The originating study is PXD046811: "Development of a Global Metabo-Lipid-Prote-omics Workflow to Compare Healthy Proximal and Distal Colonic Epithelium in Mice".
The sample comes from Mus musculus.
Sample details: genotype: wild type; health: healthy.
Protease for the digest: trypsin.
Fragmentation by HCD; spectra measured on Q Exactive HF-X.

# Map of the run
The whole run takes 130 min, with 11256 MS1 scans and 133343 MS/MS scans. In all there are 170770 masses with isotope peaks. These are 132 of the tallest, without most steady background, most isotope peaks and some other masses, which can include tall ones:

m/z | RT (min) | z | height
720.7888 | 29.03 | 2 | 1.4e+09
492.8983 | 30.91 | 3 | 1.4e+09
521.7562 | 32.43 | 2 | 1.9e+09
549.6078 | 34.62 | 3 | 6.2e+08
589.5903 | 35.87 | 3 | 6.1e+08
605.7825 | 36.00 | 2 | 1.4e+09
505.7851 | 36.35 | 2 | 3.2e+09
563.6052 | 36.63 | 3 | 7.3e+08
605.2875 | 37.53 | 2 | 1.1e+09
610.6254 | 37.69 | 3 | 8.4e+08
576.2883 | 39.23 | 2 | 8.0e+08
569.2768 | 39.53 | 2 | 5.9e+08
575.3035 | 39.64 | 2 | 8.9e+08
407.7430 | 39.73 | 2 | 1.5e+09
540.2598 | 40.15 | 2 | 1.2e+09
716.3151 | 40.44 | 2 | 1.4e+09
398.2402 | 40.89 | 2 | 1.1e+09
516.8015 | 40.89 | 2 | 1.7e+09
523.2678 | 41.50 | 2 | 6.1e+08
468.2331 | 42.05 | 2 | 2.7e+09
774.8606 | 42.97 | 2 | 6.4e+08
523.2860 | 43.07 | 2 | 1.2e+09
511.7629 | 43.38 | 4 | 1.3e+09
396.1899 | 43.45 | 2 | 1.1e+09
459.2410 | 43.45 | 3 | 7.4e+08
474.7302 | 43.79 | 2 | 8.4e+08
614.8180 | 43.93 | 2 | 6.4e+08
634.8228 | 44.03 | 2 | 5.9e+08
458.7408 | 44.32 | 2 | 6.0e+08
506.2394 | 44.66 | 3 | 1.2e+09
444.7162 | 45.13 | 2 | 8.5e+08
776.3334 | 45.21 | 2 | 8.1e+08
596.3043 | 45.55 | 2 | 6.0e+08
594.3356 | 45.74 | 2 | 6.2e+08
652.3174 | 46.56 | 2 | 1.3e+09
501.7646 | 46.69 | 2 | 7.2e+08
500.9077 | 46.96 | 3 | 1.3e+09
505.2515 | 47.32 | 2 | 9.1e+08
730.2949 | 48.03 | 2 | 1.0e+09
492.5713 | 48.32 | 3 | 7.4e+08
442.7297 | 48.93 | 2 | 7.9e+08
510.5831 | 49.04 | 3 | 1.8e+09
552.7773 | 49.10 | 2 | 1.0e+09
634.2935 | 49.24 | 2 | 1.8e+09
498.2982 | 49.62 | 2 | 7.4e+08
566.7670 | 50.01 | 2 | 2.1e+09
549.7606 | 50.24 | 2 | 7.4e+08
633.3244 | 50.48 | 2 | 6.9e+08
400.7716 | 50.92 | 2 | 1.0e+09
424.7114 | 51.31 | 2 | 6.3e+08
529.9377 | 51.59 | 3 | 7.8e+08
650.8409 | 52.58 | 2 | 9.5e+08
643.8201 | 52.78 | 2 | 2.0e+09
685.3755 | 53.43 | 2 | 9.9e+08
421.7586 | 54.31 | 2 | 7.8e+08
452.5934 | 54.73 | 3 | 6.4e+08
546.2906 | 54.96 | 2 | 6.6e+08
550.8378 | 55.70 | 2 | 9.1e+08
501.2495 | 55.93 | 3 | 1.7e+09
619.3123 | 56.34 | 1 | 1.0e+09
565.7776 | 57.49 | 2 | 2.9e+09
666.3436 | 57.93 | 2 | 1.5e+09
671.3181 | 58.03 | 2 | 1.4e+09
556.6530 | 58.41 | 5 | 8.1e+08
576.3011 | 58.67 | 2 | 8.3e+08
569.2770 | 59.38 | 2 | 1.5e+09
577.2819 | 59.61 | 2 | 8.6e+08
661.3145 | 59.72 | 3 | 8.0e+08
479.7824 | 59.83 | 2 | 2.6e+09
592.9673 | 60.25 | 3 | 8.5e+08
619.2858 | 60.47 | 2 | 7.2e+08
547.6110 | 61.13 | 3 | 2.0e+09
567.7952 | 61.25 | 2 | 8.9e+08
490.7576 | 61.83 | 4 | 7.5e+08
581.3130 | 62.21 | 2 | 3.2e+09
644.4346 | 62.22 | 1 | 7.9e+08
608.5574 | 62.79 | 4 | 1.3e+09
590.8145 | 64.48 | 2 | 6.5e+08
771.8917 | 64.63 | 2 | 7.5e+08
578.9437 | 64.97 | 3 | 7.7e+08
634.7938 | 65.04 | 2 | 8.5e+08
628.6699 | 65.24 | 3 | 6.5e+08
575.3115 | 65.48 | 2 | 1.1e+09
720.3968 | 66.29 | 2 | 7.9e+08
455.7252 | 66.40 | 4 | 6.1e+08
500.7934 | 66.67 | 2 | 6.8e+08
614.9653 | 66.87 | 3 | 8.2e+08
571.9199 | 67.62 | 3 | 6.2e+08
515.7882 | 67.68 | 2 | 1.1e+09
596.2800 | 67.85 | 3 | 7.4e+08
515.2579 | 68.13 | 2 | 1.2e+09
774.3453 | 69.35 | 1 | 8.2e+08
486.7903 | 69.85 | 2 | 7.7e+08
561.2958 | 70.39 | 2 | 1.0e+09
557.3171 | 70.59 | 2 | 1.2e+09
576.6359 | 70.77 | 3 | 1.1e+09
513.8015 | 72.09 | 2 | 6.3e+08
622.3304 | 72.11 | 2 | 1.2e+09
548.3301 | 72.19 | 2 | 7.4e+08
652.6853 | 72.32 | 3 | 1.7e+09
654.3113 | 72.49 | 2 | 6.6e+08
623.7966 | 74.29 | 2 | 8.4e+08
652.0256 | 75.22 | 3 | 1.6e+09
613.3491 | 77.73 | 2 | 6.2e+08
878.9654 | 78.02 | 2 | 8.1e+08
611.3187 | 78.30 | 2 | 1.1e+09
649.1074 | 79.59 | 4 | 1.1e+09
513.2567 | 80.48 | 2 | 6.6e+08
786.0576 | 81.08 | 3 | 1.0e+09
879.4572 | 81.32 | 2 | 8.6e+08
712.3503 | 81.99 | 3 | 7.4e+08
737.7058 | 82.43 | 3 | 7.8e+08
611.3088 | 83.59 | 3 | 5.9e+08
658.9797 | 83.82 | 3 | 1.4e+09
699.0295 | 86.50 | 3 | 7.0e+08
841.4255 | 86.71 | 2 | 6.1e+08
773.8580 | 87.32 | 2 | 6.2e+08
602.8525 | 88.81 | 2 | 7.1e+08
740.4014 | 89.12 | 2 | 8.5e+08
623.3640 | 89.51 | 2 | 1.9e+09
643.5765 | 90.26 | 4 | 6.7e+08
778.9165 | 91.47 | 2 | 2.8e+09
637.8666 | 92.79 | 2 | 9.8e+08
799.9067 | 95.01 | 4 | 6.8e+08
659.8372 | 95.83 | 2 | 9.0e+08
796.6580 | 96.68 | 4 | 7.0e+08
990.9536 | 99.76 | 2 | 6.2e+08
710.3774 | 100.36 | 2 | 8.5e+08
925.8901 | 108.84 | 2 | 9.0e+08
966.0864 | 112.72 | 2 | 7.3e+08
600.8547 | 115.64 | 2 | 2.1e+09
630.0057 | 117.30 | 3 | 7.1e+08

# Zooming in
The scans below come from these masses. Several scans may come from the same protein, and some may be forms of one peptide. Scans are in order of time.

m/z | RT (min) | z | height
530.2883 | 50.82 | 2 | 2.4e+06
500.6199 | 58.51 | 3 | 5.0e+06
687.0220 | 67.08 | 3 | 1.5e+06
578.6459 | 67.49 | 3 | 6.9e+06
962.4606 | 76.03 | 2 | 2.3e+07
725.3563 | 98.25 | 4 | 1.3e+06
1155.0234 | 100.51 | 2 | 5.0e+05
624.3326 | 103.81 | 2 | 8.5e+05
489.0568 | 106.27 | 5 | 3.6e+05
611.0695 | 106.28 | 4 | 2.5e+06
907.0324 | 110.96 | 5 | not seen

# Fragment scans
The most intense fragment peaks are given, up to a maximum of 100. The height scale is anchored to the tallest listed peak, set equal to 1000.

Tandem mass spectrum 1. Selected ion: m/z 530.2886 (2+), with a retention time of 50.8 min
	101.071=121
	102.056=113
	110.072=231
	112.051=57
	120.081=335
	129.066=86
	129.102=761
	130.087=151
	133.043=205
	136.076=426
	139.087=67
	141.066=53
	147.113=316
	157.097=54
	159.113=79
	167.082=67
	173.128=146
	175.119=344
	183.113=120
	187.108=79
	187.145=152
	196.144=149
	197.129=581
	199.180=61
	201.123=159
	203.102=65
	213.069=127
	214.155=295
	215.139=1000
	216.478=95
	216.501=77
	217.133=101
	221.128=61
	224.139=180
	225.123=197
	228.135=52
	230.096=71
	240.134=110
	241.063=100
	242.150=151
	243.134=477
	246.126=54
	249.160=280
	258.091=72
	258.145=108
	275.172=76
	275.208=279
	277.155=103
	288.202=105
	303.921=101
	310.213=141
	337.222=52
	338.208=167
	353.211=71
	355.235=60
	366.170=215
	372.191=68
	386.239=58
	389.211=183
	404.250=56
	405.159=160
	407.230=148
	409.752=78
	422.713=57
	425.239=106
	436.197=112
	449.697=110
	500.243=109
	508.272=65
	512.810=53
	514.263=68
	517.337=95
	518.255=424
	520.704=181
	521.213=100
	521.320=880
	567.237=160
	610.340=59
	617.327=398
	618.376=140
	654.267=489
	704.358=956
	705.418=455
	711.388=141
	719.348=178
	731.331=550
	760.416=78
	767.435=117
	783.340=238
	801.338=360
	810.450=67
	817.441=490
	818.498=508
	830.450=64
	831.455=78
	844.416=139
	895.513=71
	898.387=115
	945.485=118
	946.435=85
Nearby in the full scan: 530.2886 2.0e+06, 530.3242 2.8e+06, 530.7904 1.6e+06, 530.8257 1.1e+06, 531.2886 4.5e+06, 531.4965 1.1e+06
Peptide call: ELLSVENQK, near certain, 99%
Peak annotations: y1 (147.113), y2 (275.172), y3 (389.211), y4 (518.255), y5 (617.327), y6 (704.358), y7 (817.441), b2 (243.134), y1-H2O (129.102), y1-NH3 (130.087), y2-NH3 (258.145), y3-NH3 (372.191), y4-H2O (500.243), b2-H2O (225.123), b3-H2O (338.208), b4-H2O (425.239), a1 (102.056), a2 (215.139), imm(Q) (101.071)
Probably co-isolated: QLLSTLEKK (2+, m/z 530.32): b2 (242.150), y2 (275.208), b3 (355.235), y3 (404.250), y4 (517.337), y6 (705.418), y7 (818.498)

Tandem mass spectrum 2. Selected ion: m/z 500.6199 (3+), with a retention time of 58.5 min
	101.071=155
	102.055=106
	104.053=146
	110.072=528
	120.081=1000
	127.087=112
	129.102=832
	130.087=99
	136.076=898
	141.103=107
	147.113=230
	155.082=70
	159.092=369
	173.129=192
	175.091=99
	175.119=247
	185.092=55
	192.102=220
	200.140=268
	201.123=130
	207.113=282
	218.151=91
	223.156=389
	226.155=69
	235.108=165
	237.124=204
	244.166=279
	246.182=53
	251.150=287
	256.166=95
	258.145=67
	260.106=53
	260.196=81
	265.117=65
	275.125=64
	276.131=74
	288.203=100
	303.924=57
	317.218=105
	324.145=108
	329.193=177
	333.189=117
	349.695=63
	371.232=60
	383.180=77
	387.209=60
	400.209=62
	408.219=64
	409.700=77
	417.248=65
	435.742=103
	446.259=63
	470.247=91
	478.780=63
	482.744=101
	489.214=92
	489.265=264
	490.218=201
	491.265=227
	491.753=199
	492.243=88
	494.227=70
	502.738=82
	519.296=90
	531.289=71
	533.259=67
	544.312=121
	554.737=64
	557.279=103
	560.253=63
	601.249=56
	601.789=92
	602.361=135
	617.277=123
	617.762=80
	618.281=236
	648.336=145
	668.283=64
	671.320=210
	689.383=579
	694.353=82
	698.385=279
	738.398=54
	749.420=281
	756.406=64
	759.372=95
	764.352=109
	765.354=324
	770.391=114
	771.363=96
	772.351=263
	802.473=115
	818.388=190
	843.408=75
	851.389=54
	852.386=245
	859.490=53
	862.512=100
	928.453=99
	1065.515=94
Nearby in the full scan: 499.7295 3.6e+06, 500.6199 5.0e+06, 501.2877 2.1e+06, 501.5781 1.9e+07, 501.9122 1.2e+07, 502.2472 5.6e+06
Peptide call: IKSTNPGISIGDVAK, very likely, 90%
Peak annotations: y1 (147.113), y2 (218.151), y3 (317.218), y5 (489.265), y6 (602.361), y7 (689.383), y8 (802.473), y9 (859.490), y10²⁺ (478.780), b5 (544.312), b7 (698.385), b7²⁺ (349.695), y1-H2O (129.102), y1-NH3 (130.087), y2-H2O (200.140), y2-NH3 (201.123)
Probably co-isolated: YTDDWFNSHGTR (3+, m/z 500.22): y1 (175.119), b2 (265.117), y3 (333.189), y4 (470.247), y5 (557.279), y6 (671.320), y7 (818.388)

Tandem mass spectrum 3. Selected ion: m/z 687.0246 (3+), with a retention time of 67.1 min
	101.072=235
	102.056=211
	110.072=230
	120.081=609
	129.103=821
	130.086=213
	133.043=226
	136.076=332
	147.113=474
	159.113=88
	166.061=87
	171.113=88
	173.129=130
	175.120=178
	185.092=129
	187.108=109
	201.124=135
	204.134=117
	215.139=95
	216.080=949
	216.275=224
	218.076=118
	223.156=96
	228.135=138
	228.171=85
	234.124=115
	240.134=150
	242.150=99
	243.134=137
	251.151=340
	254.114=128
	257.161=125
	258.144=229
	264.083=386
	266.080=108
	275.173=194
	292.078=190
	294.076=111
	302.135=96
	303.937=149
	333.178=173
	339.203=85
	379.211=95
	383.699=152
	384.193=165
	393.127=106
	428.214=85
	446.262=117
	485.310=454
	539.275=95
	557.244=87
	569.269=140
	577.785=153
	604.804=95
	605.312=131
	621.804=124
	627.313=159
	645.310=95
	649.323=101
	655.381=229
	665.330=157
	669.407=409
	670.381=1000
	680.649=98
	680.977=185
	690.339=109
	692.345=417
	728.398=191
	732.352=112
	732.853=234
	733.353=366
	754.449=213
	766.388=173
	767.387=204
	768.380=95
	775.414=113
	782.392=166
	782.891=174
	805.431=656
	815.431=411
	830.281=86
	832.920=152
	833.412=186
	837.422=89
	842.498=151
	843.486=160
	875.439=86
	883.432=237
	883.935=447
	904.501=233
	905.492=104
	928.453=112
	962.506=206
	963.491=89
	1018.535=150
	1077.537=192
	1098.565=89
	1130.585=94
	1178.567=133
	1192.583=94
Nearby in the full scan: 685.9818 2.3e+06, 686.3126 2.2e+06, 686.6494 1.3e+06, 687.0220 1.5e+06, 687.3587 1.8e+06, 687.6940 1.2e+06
Peptide call: LHQKEEQFNVLSSELEK selected as M+1, near certain, 99%
Peak annotations: y1 (147.113), y5 (605.312), y6 (692.345), y7 (805.431), y8 (904.501), y9 (1018.535), b2 (251.151), b3 (379.211), b9²⁺ (577.785), b10²⁺ (627.313), y1-H2O (129.103), y1-NH3 (130.086), y2-H2O (258.144), y13-H2O²⁺ (767.387), b7-H2O (875.439), b9-NH3²⁺ (569.269), b15-NH3²⁺ (883.432), a2 (223.156), imm(Q) (101.072), imm(E) (102.056), imm(H) (110.072), imm(F) (120.081), b15-NH3²⁺ iso1 (883.935)

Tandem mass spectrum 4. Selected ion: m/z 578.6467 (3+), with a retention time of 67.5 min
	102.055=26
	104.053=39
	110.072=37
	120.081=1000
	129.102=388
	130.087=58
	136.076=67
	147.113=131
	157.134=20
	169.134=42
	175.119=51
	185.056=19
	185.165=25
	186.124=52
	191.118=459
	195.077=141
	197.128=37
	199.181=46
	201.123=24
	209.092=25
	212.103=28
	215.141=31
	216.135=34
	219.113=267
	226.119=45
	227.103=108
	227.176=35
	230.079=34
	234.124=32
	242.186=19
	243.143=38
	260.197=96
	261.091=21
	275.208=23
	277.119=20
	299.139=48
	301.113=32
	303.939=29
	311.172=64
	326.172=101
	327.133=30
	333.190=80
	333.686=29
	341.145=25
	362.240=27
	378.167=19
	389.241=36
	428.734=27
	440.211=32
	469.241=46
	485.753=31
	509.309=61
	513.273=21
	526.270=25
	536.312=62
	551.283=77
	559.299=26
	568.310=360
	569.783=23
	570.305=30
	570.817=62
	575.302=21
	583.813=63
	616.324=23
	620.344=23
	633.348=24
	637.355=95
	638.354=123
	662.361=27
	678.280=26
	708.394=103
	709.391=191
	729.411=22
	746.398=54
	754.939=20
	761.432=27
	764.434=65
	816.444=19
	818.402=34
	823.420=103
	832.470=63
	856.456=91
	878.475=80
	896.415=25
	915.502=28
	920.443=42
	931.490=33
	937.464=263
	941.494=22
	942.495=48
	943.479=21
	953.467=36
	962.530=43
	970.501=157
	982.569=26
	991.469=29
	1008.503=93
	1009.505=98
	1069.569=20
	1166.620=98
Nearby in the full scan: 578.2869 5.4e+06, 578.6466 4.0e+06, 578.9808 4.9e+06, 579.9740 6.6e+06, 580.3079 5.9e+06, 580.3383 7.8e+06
Peptide call: KNPEVPVNFAEFSKK, near certain, 99%
Peak annotations: y1 (147.113), y2 (275.208), y3 (362.240), y4 (509.309), y5 (638.354), y6 (709.391), y7 (856.456), y7²⁺ (428.734), y8 (970.501), y8²⁺ (485.753), y9 (1069.569), y10 (1166.620), y10²⁺ (583.813), y11²⁺ (633.348), y13²⁺ (746.398), b2 (243.143), b4 (469.241), b5 (568.310), b7 (764.434), b8 (878.475), b9²⁺ (513.273), y1-H2O (129.102), y1-NH3 (130.087), y5-H2O (620.344), y8-NH3 (953.467), y10-NH3²⁺ (575.302), b2-NH3 (226.119), b5-NH3 (551.283), internal VP-CO (169.134), internal FA-CO (191.118), internal VP (197.128), internal PE-H2O (209.092), internal NP (212.103), internal SK (216.135), internal FA (219.113), internal PE (227.103), internal EF (277.119), internal PVN (311.172), internal PEV (326.172), internal NPE (341.145), internal NPEV (440.211), imm(E) (102.055), imm(F) (120.081)

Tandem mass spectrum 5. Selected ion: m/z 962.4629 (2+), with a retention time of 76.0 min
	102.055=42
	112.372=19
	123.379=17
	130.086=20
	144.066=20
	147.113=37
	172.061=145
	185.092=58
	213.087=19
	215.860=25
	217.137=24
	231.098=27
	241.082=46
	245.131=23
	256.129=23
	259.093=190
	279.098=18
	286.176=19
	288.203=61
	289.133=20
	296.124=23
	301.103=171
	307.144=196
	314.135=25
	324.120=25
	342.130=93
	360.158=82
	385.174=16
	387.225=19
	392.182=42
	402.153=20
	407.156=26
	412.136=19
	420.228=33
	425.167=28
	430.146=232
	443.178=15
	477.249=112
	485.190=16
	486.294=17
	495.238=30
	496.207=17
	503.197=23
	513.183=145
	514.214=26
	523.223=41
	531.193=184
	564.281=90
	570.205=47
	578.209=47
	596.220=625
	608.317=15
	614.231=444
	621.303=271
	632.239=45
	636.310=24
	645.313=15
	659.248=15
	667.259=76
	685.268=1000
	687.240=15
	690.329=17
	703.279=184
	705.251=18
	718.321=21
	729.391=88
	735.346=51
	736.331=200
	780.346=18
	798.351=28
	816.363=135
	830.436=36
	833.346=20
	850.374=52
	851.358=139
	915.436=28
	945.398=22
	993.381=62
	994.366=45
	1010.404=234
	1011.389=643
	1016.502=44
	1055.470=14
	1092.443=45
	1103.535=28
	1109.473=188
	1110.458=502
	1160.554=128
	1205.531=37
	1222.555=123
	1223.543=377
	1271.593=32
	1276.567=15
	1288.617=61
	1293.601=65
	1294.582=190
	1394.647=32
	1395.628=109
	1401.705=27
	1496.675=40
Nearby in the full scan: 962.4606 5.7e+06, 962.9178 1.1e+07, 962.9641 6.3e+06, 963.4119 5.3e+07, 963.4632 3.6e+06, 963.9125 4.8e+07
Peptide call: MLDYLQGSGETPQTDIR, very likely, 90%
Peak annotations: y2 (288.203), y6 (729.391), y7 (830.436), y9 (1016.502), y10 (1103.535), y11 (1160.554), y12 (1288.617), y13 (1401.705), b2 (245.131), b3 (360.158), b4 (523.223), b5 (636.310), y12-NH3 (1271.593), a2 (217.137), imm(E) (102.055)

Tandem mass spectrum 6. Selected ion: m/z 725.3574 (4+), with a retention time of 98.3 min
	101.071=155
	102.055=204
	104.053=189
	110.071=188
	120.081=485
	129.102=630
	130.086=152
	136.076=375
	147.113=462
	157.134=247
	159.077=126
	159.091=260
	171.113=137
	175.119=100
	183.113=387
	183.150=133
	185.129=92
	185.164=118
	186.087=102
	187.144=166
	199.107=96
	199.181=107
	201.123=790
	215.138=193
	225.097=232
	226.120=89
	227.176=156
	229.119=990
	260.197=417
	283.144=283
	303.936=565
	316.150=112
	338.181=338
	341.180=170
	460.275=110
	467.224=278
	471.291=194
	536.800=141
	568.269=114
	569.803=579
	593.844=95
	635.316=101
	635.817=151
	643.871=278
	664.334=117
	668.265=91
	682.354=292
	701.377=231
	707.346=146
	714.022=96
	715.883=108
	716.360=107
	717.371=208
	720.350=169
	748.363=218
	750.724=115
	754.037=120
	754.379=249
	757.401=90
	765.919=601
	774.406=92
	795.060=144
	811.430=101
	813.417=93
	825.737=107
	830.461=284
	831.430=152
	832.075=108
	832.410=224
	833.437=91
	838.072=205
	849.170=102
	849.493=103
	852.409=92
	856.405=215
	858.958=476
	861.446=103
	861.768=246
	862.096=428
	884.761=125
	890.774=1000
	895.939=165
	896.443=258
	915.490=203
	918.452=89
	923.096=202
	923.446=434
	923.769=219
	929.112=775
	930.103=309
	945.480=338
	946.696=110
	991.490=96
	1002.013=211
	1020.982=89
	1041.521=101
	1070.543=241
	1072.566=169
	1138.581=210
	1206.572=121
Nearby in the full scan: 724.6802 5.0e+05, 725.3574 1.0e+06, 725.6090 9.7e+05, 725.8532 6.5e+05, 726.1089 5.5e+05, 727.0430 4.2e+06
Peptide call: LDSAEDQHLVEMEDTLNKLQEAEIK, near certain, 99%
Peak annotations: y1 (147.113), y2 (260.197), y4 (460.275), y6 (717.371), y7 (830.461), y9²⁺ (536.800), y11²⁺ (643.871), y12²⁺ (701.377), y13²⁺ (765.919), y14²⁺ (831.430), y15²⁺ (895.939), y16²⁺ (945.480), y17²⁺ (1002.013), y18²⁺ (1070.543), y20³⁺ (795.060), y21³⁺ (838.072), y22³⁺ (861.768), y23³⁺ (890.774), y24³⁺ (929.112), b2 (229.119), b3 (316.150), y1-H2O (129.102), y1-NH3 (130.086), y13-NH3²⁺ (757.401), a2 (201.123), imm(Q) (101.071), imm(E) (102.055), imm(M) (104.053), imm(H) (110.071), y22³⁺ iso1 (862.096), y15²⁺ iso1 (896.443)

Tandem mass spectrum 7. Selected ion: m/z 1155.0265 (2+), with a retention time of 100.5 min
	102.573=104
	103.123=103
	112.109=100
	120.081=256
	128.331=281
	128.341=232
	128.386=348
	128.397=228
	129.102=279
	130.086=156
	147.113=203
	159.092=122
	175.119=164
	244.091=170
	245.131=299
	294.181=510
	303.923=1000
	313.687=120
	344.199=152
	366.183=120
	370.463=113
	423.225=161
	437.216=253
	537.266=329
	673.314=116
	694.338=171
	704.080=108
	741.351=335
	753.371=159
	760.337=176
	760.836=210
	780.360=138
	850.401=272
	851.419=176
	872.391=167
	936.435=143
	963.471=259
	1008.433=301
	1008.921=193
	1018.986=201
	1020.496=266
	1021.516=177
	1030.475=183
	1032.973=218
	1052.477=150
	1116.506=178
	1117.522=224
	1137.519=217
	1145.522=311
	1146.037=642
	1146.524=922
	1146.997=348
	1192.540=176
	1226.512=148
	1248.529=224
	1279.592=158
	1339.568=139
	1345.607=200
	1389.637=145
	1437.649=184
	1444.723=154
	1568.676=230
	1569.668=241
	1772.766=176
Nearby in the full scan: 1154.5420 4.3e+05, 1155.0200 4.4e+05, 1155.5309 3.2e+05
Peptide call: LMVSMLDRDMSGTMGFNEFK, near certain, 99%
Peak annotations: y1 (147.113), y2 (294.181), y3 (423.225), y4 (537.266), y6 (741.351), y7 (872.391), y9 (1030.475), y11 (1248.529), y13²⁺ (760.337), y18²⁺ (1032.973), b2 (245.131), b3 (344.199), b10 (1192.540), b11 (1279.592), b13 (1437.649), b14 (1568.676), b16 (1772.766), b18²⁺ (1008.433), y1-H2O (129.102), y1-NH3 (130.086), parent-H2O²⁺ (1146.037), parent-NH3²⁺ (1146.524), internal NE (244.091), imm(F) (120.081), y13²⁺ iso1 (760.836), b14 iso1 (1569.668)

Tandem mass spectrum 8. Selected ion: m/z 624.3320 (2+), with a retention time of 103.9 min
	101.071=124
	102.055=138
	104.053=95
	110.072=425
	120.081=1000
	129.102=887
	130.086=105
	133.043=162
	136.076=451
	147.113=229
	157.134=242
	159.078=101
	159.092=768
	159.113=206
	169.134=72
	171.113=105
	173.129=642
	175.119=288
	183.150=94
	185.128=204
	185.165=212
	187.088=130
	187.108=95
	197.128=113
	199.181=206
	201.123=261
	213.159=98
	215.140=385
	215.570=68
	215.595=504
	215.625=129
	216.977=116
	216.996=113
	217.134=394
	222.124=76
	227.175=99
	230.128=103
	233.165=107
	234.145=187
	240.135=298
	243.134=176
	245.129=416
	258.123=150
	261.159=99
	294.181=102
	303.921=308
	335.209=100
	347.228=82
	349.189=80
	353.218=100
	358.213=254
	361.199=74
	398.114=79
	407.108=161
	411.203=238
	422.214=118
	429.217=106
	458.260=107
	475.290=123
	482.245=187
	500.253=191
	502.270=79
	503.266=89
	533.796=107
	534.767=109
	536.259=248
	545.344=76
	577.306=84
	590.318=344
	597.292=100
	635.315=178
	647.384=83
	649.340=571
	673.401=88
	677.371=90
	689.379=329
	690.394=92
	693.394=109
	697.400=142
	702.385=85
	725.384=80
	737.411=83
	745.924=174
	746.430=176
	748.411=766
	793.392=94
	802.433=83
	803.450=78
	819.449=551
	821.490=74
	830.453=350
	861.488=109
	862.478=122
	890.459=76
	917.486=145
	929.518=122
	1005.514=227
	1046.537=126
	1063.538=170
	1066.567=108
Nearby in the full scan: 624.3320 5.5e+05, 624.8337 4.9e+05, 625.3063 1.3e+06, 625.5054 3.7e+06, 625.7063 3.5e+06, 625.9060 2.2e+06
Peptide call: ELWAVLNGW(+3.99)R, likely, 75%
Peak annotations: y1 (175.119), y3 (422.214), y4 (536.259), y5 (649.340), y6 (748.411), y7 (819.449), y8 (1005.514), y8²⁺ (503.266), b2 (243.134), b3 (429.217), b4 (500.253), y7-NH3 (802.433), b3-H2O (411.203), b4-H2O (482.245), a1 (102.055), a2 (215.140), imm(W) (159.092)

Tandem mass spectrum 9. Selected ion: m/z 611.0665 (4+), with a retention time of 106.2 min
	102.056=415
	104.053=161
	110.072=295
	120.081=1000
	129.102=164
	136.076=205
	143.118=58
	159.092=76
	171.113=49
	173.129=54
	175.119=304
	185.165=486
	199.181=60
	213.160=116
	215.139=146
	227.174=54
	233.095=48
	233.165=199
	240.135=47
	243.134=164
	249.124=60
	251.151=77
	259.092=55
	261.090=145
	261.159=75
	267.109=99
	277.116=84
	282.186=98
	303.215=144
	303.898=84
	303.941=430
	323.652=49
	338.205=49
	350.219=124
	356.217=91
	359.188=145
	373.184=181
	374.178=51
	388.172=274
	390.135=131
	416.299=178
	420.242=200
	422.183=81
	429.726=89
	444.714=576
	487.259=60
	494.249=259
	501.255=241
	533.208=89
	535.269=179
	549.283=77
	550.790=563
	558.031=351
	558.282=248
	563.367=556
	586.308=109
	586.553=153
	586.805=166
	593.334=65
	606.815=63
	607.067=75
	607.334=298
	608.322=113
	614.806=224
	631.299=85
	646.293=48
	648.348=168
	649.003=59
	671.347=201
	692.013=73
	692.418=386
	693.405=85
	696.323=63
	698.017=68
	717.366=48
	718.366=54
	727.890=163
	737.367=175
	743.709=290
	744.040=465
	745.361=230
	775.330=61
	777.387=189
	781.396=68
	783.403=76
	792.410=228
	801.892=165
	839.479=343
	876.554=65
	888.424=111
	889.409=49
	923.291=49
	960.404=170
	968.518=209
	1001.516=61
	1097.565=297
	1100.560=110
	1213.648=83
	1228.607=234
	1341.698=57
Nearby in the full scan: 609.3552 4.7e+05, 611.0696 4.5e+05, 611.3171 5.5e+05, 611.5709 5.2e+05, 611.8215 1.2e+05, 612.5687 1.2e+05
Peptide call: VLHEEHIELLMEEFEFLKR, near certain, 99%
Peak annotations: y1 (175.119), y2 (303.215), y3 (416.299), y4 (563.367), y4²⁺ (282.186), y5 (692.418), y6 (839.479), y6²⁺ (420.242), y7 (968.518), y8 (1097.565), y8²⁺ (549.283), y9 (1228.607), y9²⁺ (614.806), y10 (1341.698), y10²⁺ (671.347), y11²⁺ (727.890), y12²⁺ (792.410), y16³⁺ (698.017), y17³⁺ (743.709), y17⁴⁺ (558.031), y18³⁺ (781.396), b2 (213.160), b3 (350.219), b4²⁺ (240.135), b6 (745.361), b6²⁺ (373.184), b6³⁺ (249.124), b7²⁺ (429.726), b8²⁺ (494.249), b9 (1100.560), b9²⁺ (550.790), b10 (1213.648), b10²⁺ (607.334), b12²⁺ (737.367), b13²⁺ (801.892), y12-H2O²⁺ (783.403), a2 (185.165), a6 (717.366), parent-NH3⁴⁺ (606.815), internal LL-CO (199.181), internal IE-CO (215.139), internal LL (227.174), internal ME-CO (233.095), internal FL-CO (233.165), internal IE (243.134), internal LH (251.151), internal EE (259.092), internal ME (261.090), internal FL (261.159), internal HE (267.109), internal EF (277.116), internal IEL-H2O (338.205), internal IEL (356.217), internal MEE (390.135), internal ELLM (487.259), internal HEEH (533.208), imm(E) (102.056), imm(M) (104.053), imm(H) (110.072), imm(F) (120.081), y17⁴⁺ iso1 (558.282), parent-NH3⁴⁺ iso1 (607.067), y17³⁺ iso1 (744.040)

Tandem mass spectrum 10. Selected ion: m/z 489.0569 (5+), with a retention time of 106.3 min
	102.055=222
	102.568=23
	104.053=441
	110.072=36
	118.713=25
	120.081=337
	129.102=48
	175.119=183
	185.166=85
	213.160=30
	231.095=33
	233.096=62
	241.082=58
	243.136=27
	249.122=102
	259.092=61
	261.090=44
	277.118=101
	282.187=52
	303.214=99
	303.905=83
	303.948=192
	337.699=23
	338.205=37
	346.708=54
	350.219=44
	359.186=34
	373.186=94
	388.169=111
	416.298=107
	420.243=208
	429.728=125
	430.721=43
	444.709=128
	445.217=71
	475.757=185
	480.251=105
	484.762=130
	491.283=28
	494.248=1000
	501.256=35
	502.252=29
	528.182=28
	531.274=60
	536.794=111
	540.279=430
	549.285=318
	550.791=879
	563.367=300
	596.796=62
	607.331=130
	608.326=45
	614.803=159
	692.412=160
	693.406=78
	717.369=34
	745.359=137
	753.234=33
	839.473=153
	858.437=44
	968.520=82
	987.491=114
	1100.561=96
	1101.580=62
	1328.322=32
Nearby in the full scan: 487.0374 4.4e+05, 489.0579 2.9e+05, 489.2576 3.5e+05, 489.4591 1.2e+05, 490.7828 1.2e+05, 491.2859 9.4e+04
The same neutral mass as scan 9, at another charge and at about the same time. Shared peaks include scan 9's y4, y4²⁺, y5, y6, y6²⁺, y7, y8²⁺ and y9²⁺.
Peptide call: VLHEEHIELLMEEFEFLKR, near certain, 99%
Peak annotations: y1 (175.119), y2 (303.214), y3 (416.298), y4 (563.367), y4²⁺ (282.187), y5 (692.412), y5²⁺ (346.708), y6 (839.473), y6²⁺ (420.243), y7 (968.520), y7²⁺ (484.762), y8²⁺ (549.285), y9²⁺ (614.803), b2 (213.160), b3 (350.219), b6 (745.359), b6²⁺ (373.186), b6³⁺ (249.122), b7 (858.437), b7²⁺ (429.728), b8 (987.491), b8²⁺ (494.248), b9 (1100.561), b9²⁺ (550.791), b10²⁺ (607.331), y5-H2O²⁺ (337.699), y7-H2O²⁺ (475.757), y8-H2O²⁺ (540.279), a2 (185.166), a6 (717.369), internal ME-CO (233.096), internal EE-H2O (241.082), internal IE (243.136), internal EE (259.092), internal ME (261.090), internal EF (277.118), imm(E) (102.055), imm(M) (104.053), imm(H) (110.072), imm(F) (120.081)

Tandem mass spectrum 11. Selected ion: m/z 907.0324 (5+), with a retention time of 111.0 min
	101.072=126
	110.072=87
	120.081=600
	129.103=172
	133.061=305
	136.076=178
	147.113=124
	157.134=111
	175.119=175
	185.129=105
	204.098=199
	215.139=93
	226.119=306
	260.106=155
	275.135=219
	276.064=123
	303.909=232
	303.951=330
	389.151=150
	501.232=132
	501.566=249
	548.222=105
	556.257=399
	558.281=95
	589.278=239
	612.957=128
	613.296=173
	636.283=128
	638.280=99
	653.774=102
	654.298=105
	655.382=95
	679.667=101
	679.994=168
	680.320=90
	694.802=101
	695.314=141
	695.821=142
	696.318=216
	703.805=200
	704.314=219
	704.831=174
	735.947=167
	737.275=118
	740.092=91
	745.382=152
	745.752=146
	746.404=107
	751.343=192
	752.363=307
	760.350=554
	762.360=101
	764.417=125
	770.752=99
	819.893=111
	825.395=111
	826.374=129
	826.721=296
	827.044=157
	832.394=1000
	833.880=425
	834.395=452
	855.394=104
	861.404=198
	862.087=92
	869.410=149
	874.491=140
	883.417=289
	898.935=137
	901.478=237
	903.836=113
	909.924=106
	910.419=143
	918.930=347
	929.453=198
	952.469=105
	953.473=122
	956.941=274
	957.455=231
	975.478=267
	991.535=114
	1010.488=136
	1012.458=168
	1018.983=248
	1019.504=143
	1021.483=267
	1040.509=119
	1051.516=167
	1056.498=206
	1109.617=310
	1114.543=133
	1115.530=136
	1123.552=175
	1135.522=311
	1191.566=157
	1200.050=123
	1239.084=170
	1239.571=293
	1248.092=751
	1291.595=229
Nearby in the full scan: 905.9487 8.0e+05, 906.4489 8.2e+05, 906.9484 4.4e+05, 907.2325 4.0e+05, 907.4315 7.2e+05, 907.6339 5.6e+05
Peptide call: RSSDC(+57.02)MKDDPITLFVALSPQGTAQGELFLDDGHTFNYQTR, very likely, 90%
Peak annotations: y1 (175.119), y7 (929.453), y16²⁺ (956.941), y18²⁺ (1056.498), y20²⁺ (1135.522), y22²⁺ (1248.092), y22³⁺ (832.394), y23²⁺ (1291.595), y23³⁺ (861.404), b6 (737.275), b9²⁺ (548.222), b12²⁺ (703.805), b13²⁺ (760.350), b14²⁺ (833.880), b14³⁺ (556.257), b15²⁺ (883.417), b15³⁺ (589.278), b16²⁺ (918.930), b16³⁺ (612.957), b17²⁺ (975.478), b18²⁺ (1018.983), b18³⁺ (679.667), y14-NH3²⁺ (855.394), y17-NH3²⁺ (1012.458), y22-H2O²⁺ (1239.084), y22-NH3²⁺ (1239.571), b12-H2O²⁺ (694.802), b13-H2O²⁺ (751.343), b16-H2O²⁺ (909.924), b16-NH3²⁺ (910.419), b18-NH3²⁺ (1010.488), internal AL-CO (157.134), internal AL (185.129), internal IT (215.139), internal PQ (226.119), internal DC(+57.02) (276.064), imm(Q) (101.072), imm(H) (110.072), imm(F) (120.081), imm(Y) (136.076), b16³⁺ iso1 (613.296)

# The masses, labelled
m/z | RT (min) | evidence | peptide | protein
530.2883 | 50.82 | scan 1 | ELLSVENQK | Clip1
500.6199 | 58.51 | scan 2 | IKSTNPGISIGDVAK | Hmgb3
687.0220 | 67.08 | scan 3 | LHQKEEQFNVLSSELEK selected as M+1 | Clip1
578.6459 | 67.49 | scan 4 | KNPEVPVNFAEFSKK | Hmgb3
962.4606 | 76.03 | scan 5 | MLDYLQGSGETPQTDIR | Ganab
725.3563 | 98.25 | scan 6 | LDSAEDQHLVEMEDTLNKLQEAEIK | Clip1
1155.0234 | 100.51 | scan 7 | LMVSMLDRDMSGTMGFNEFK | Sri
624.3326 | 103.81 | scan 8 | ELWAVLNGW(+3.99)R (uncertain) | Sri, if the peptide is right
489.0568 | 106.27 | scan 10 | VLHEEHIELLMEEFEFLKR | Blvra
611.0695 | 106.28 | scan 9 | VLHEEHIELLMEEFEFLKR | Blvra
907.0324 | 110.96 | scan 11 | RSSDC(+57.02)MKDDPITLFVALSPQGTAQGELFLDDGHTFNYQTR | Ganab

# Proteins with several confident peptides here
- Scans 1, 3 and 6: 3 peptides of CAP-Gly domain-containing linker protein 1 (Clip1, Q922J3). These scans cover residues 670-694, 834-850 and 1095-1103 of its 1391 residues.
- Scans 2 and 4: 2 peptides of High mobility group protein B3 (Hmgb3, O54879). These scans cover residues 30-44 and 111-125 of its 200 residues.
- Scans 5 and 11: 2 peptides of Neutral alpha-glucosidase AB (Ganab, Q8BHN3). These scans cover residues 338-354 and 818-857 of its 944 residues.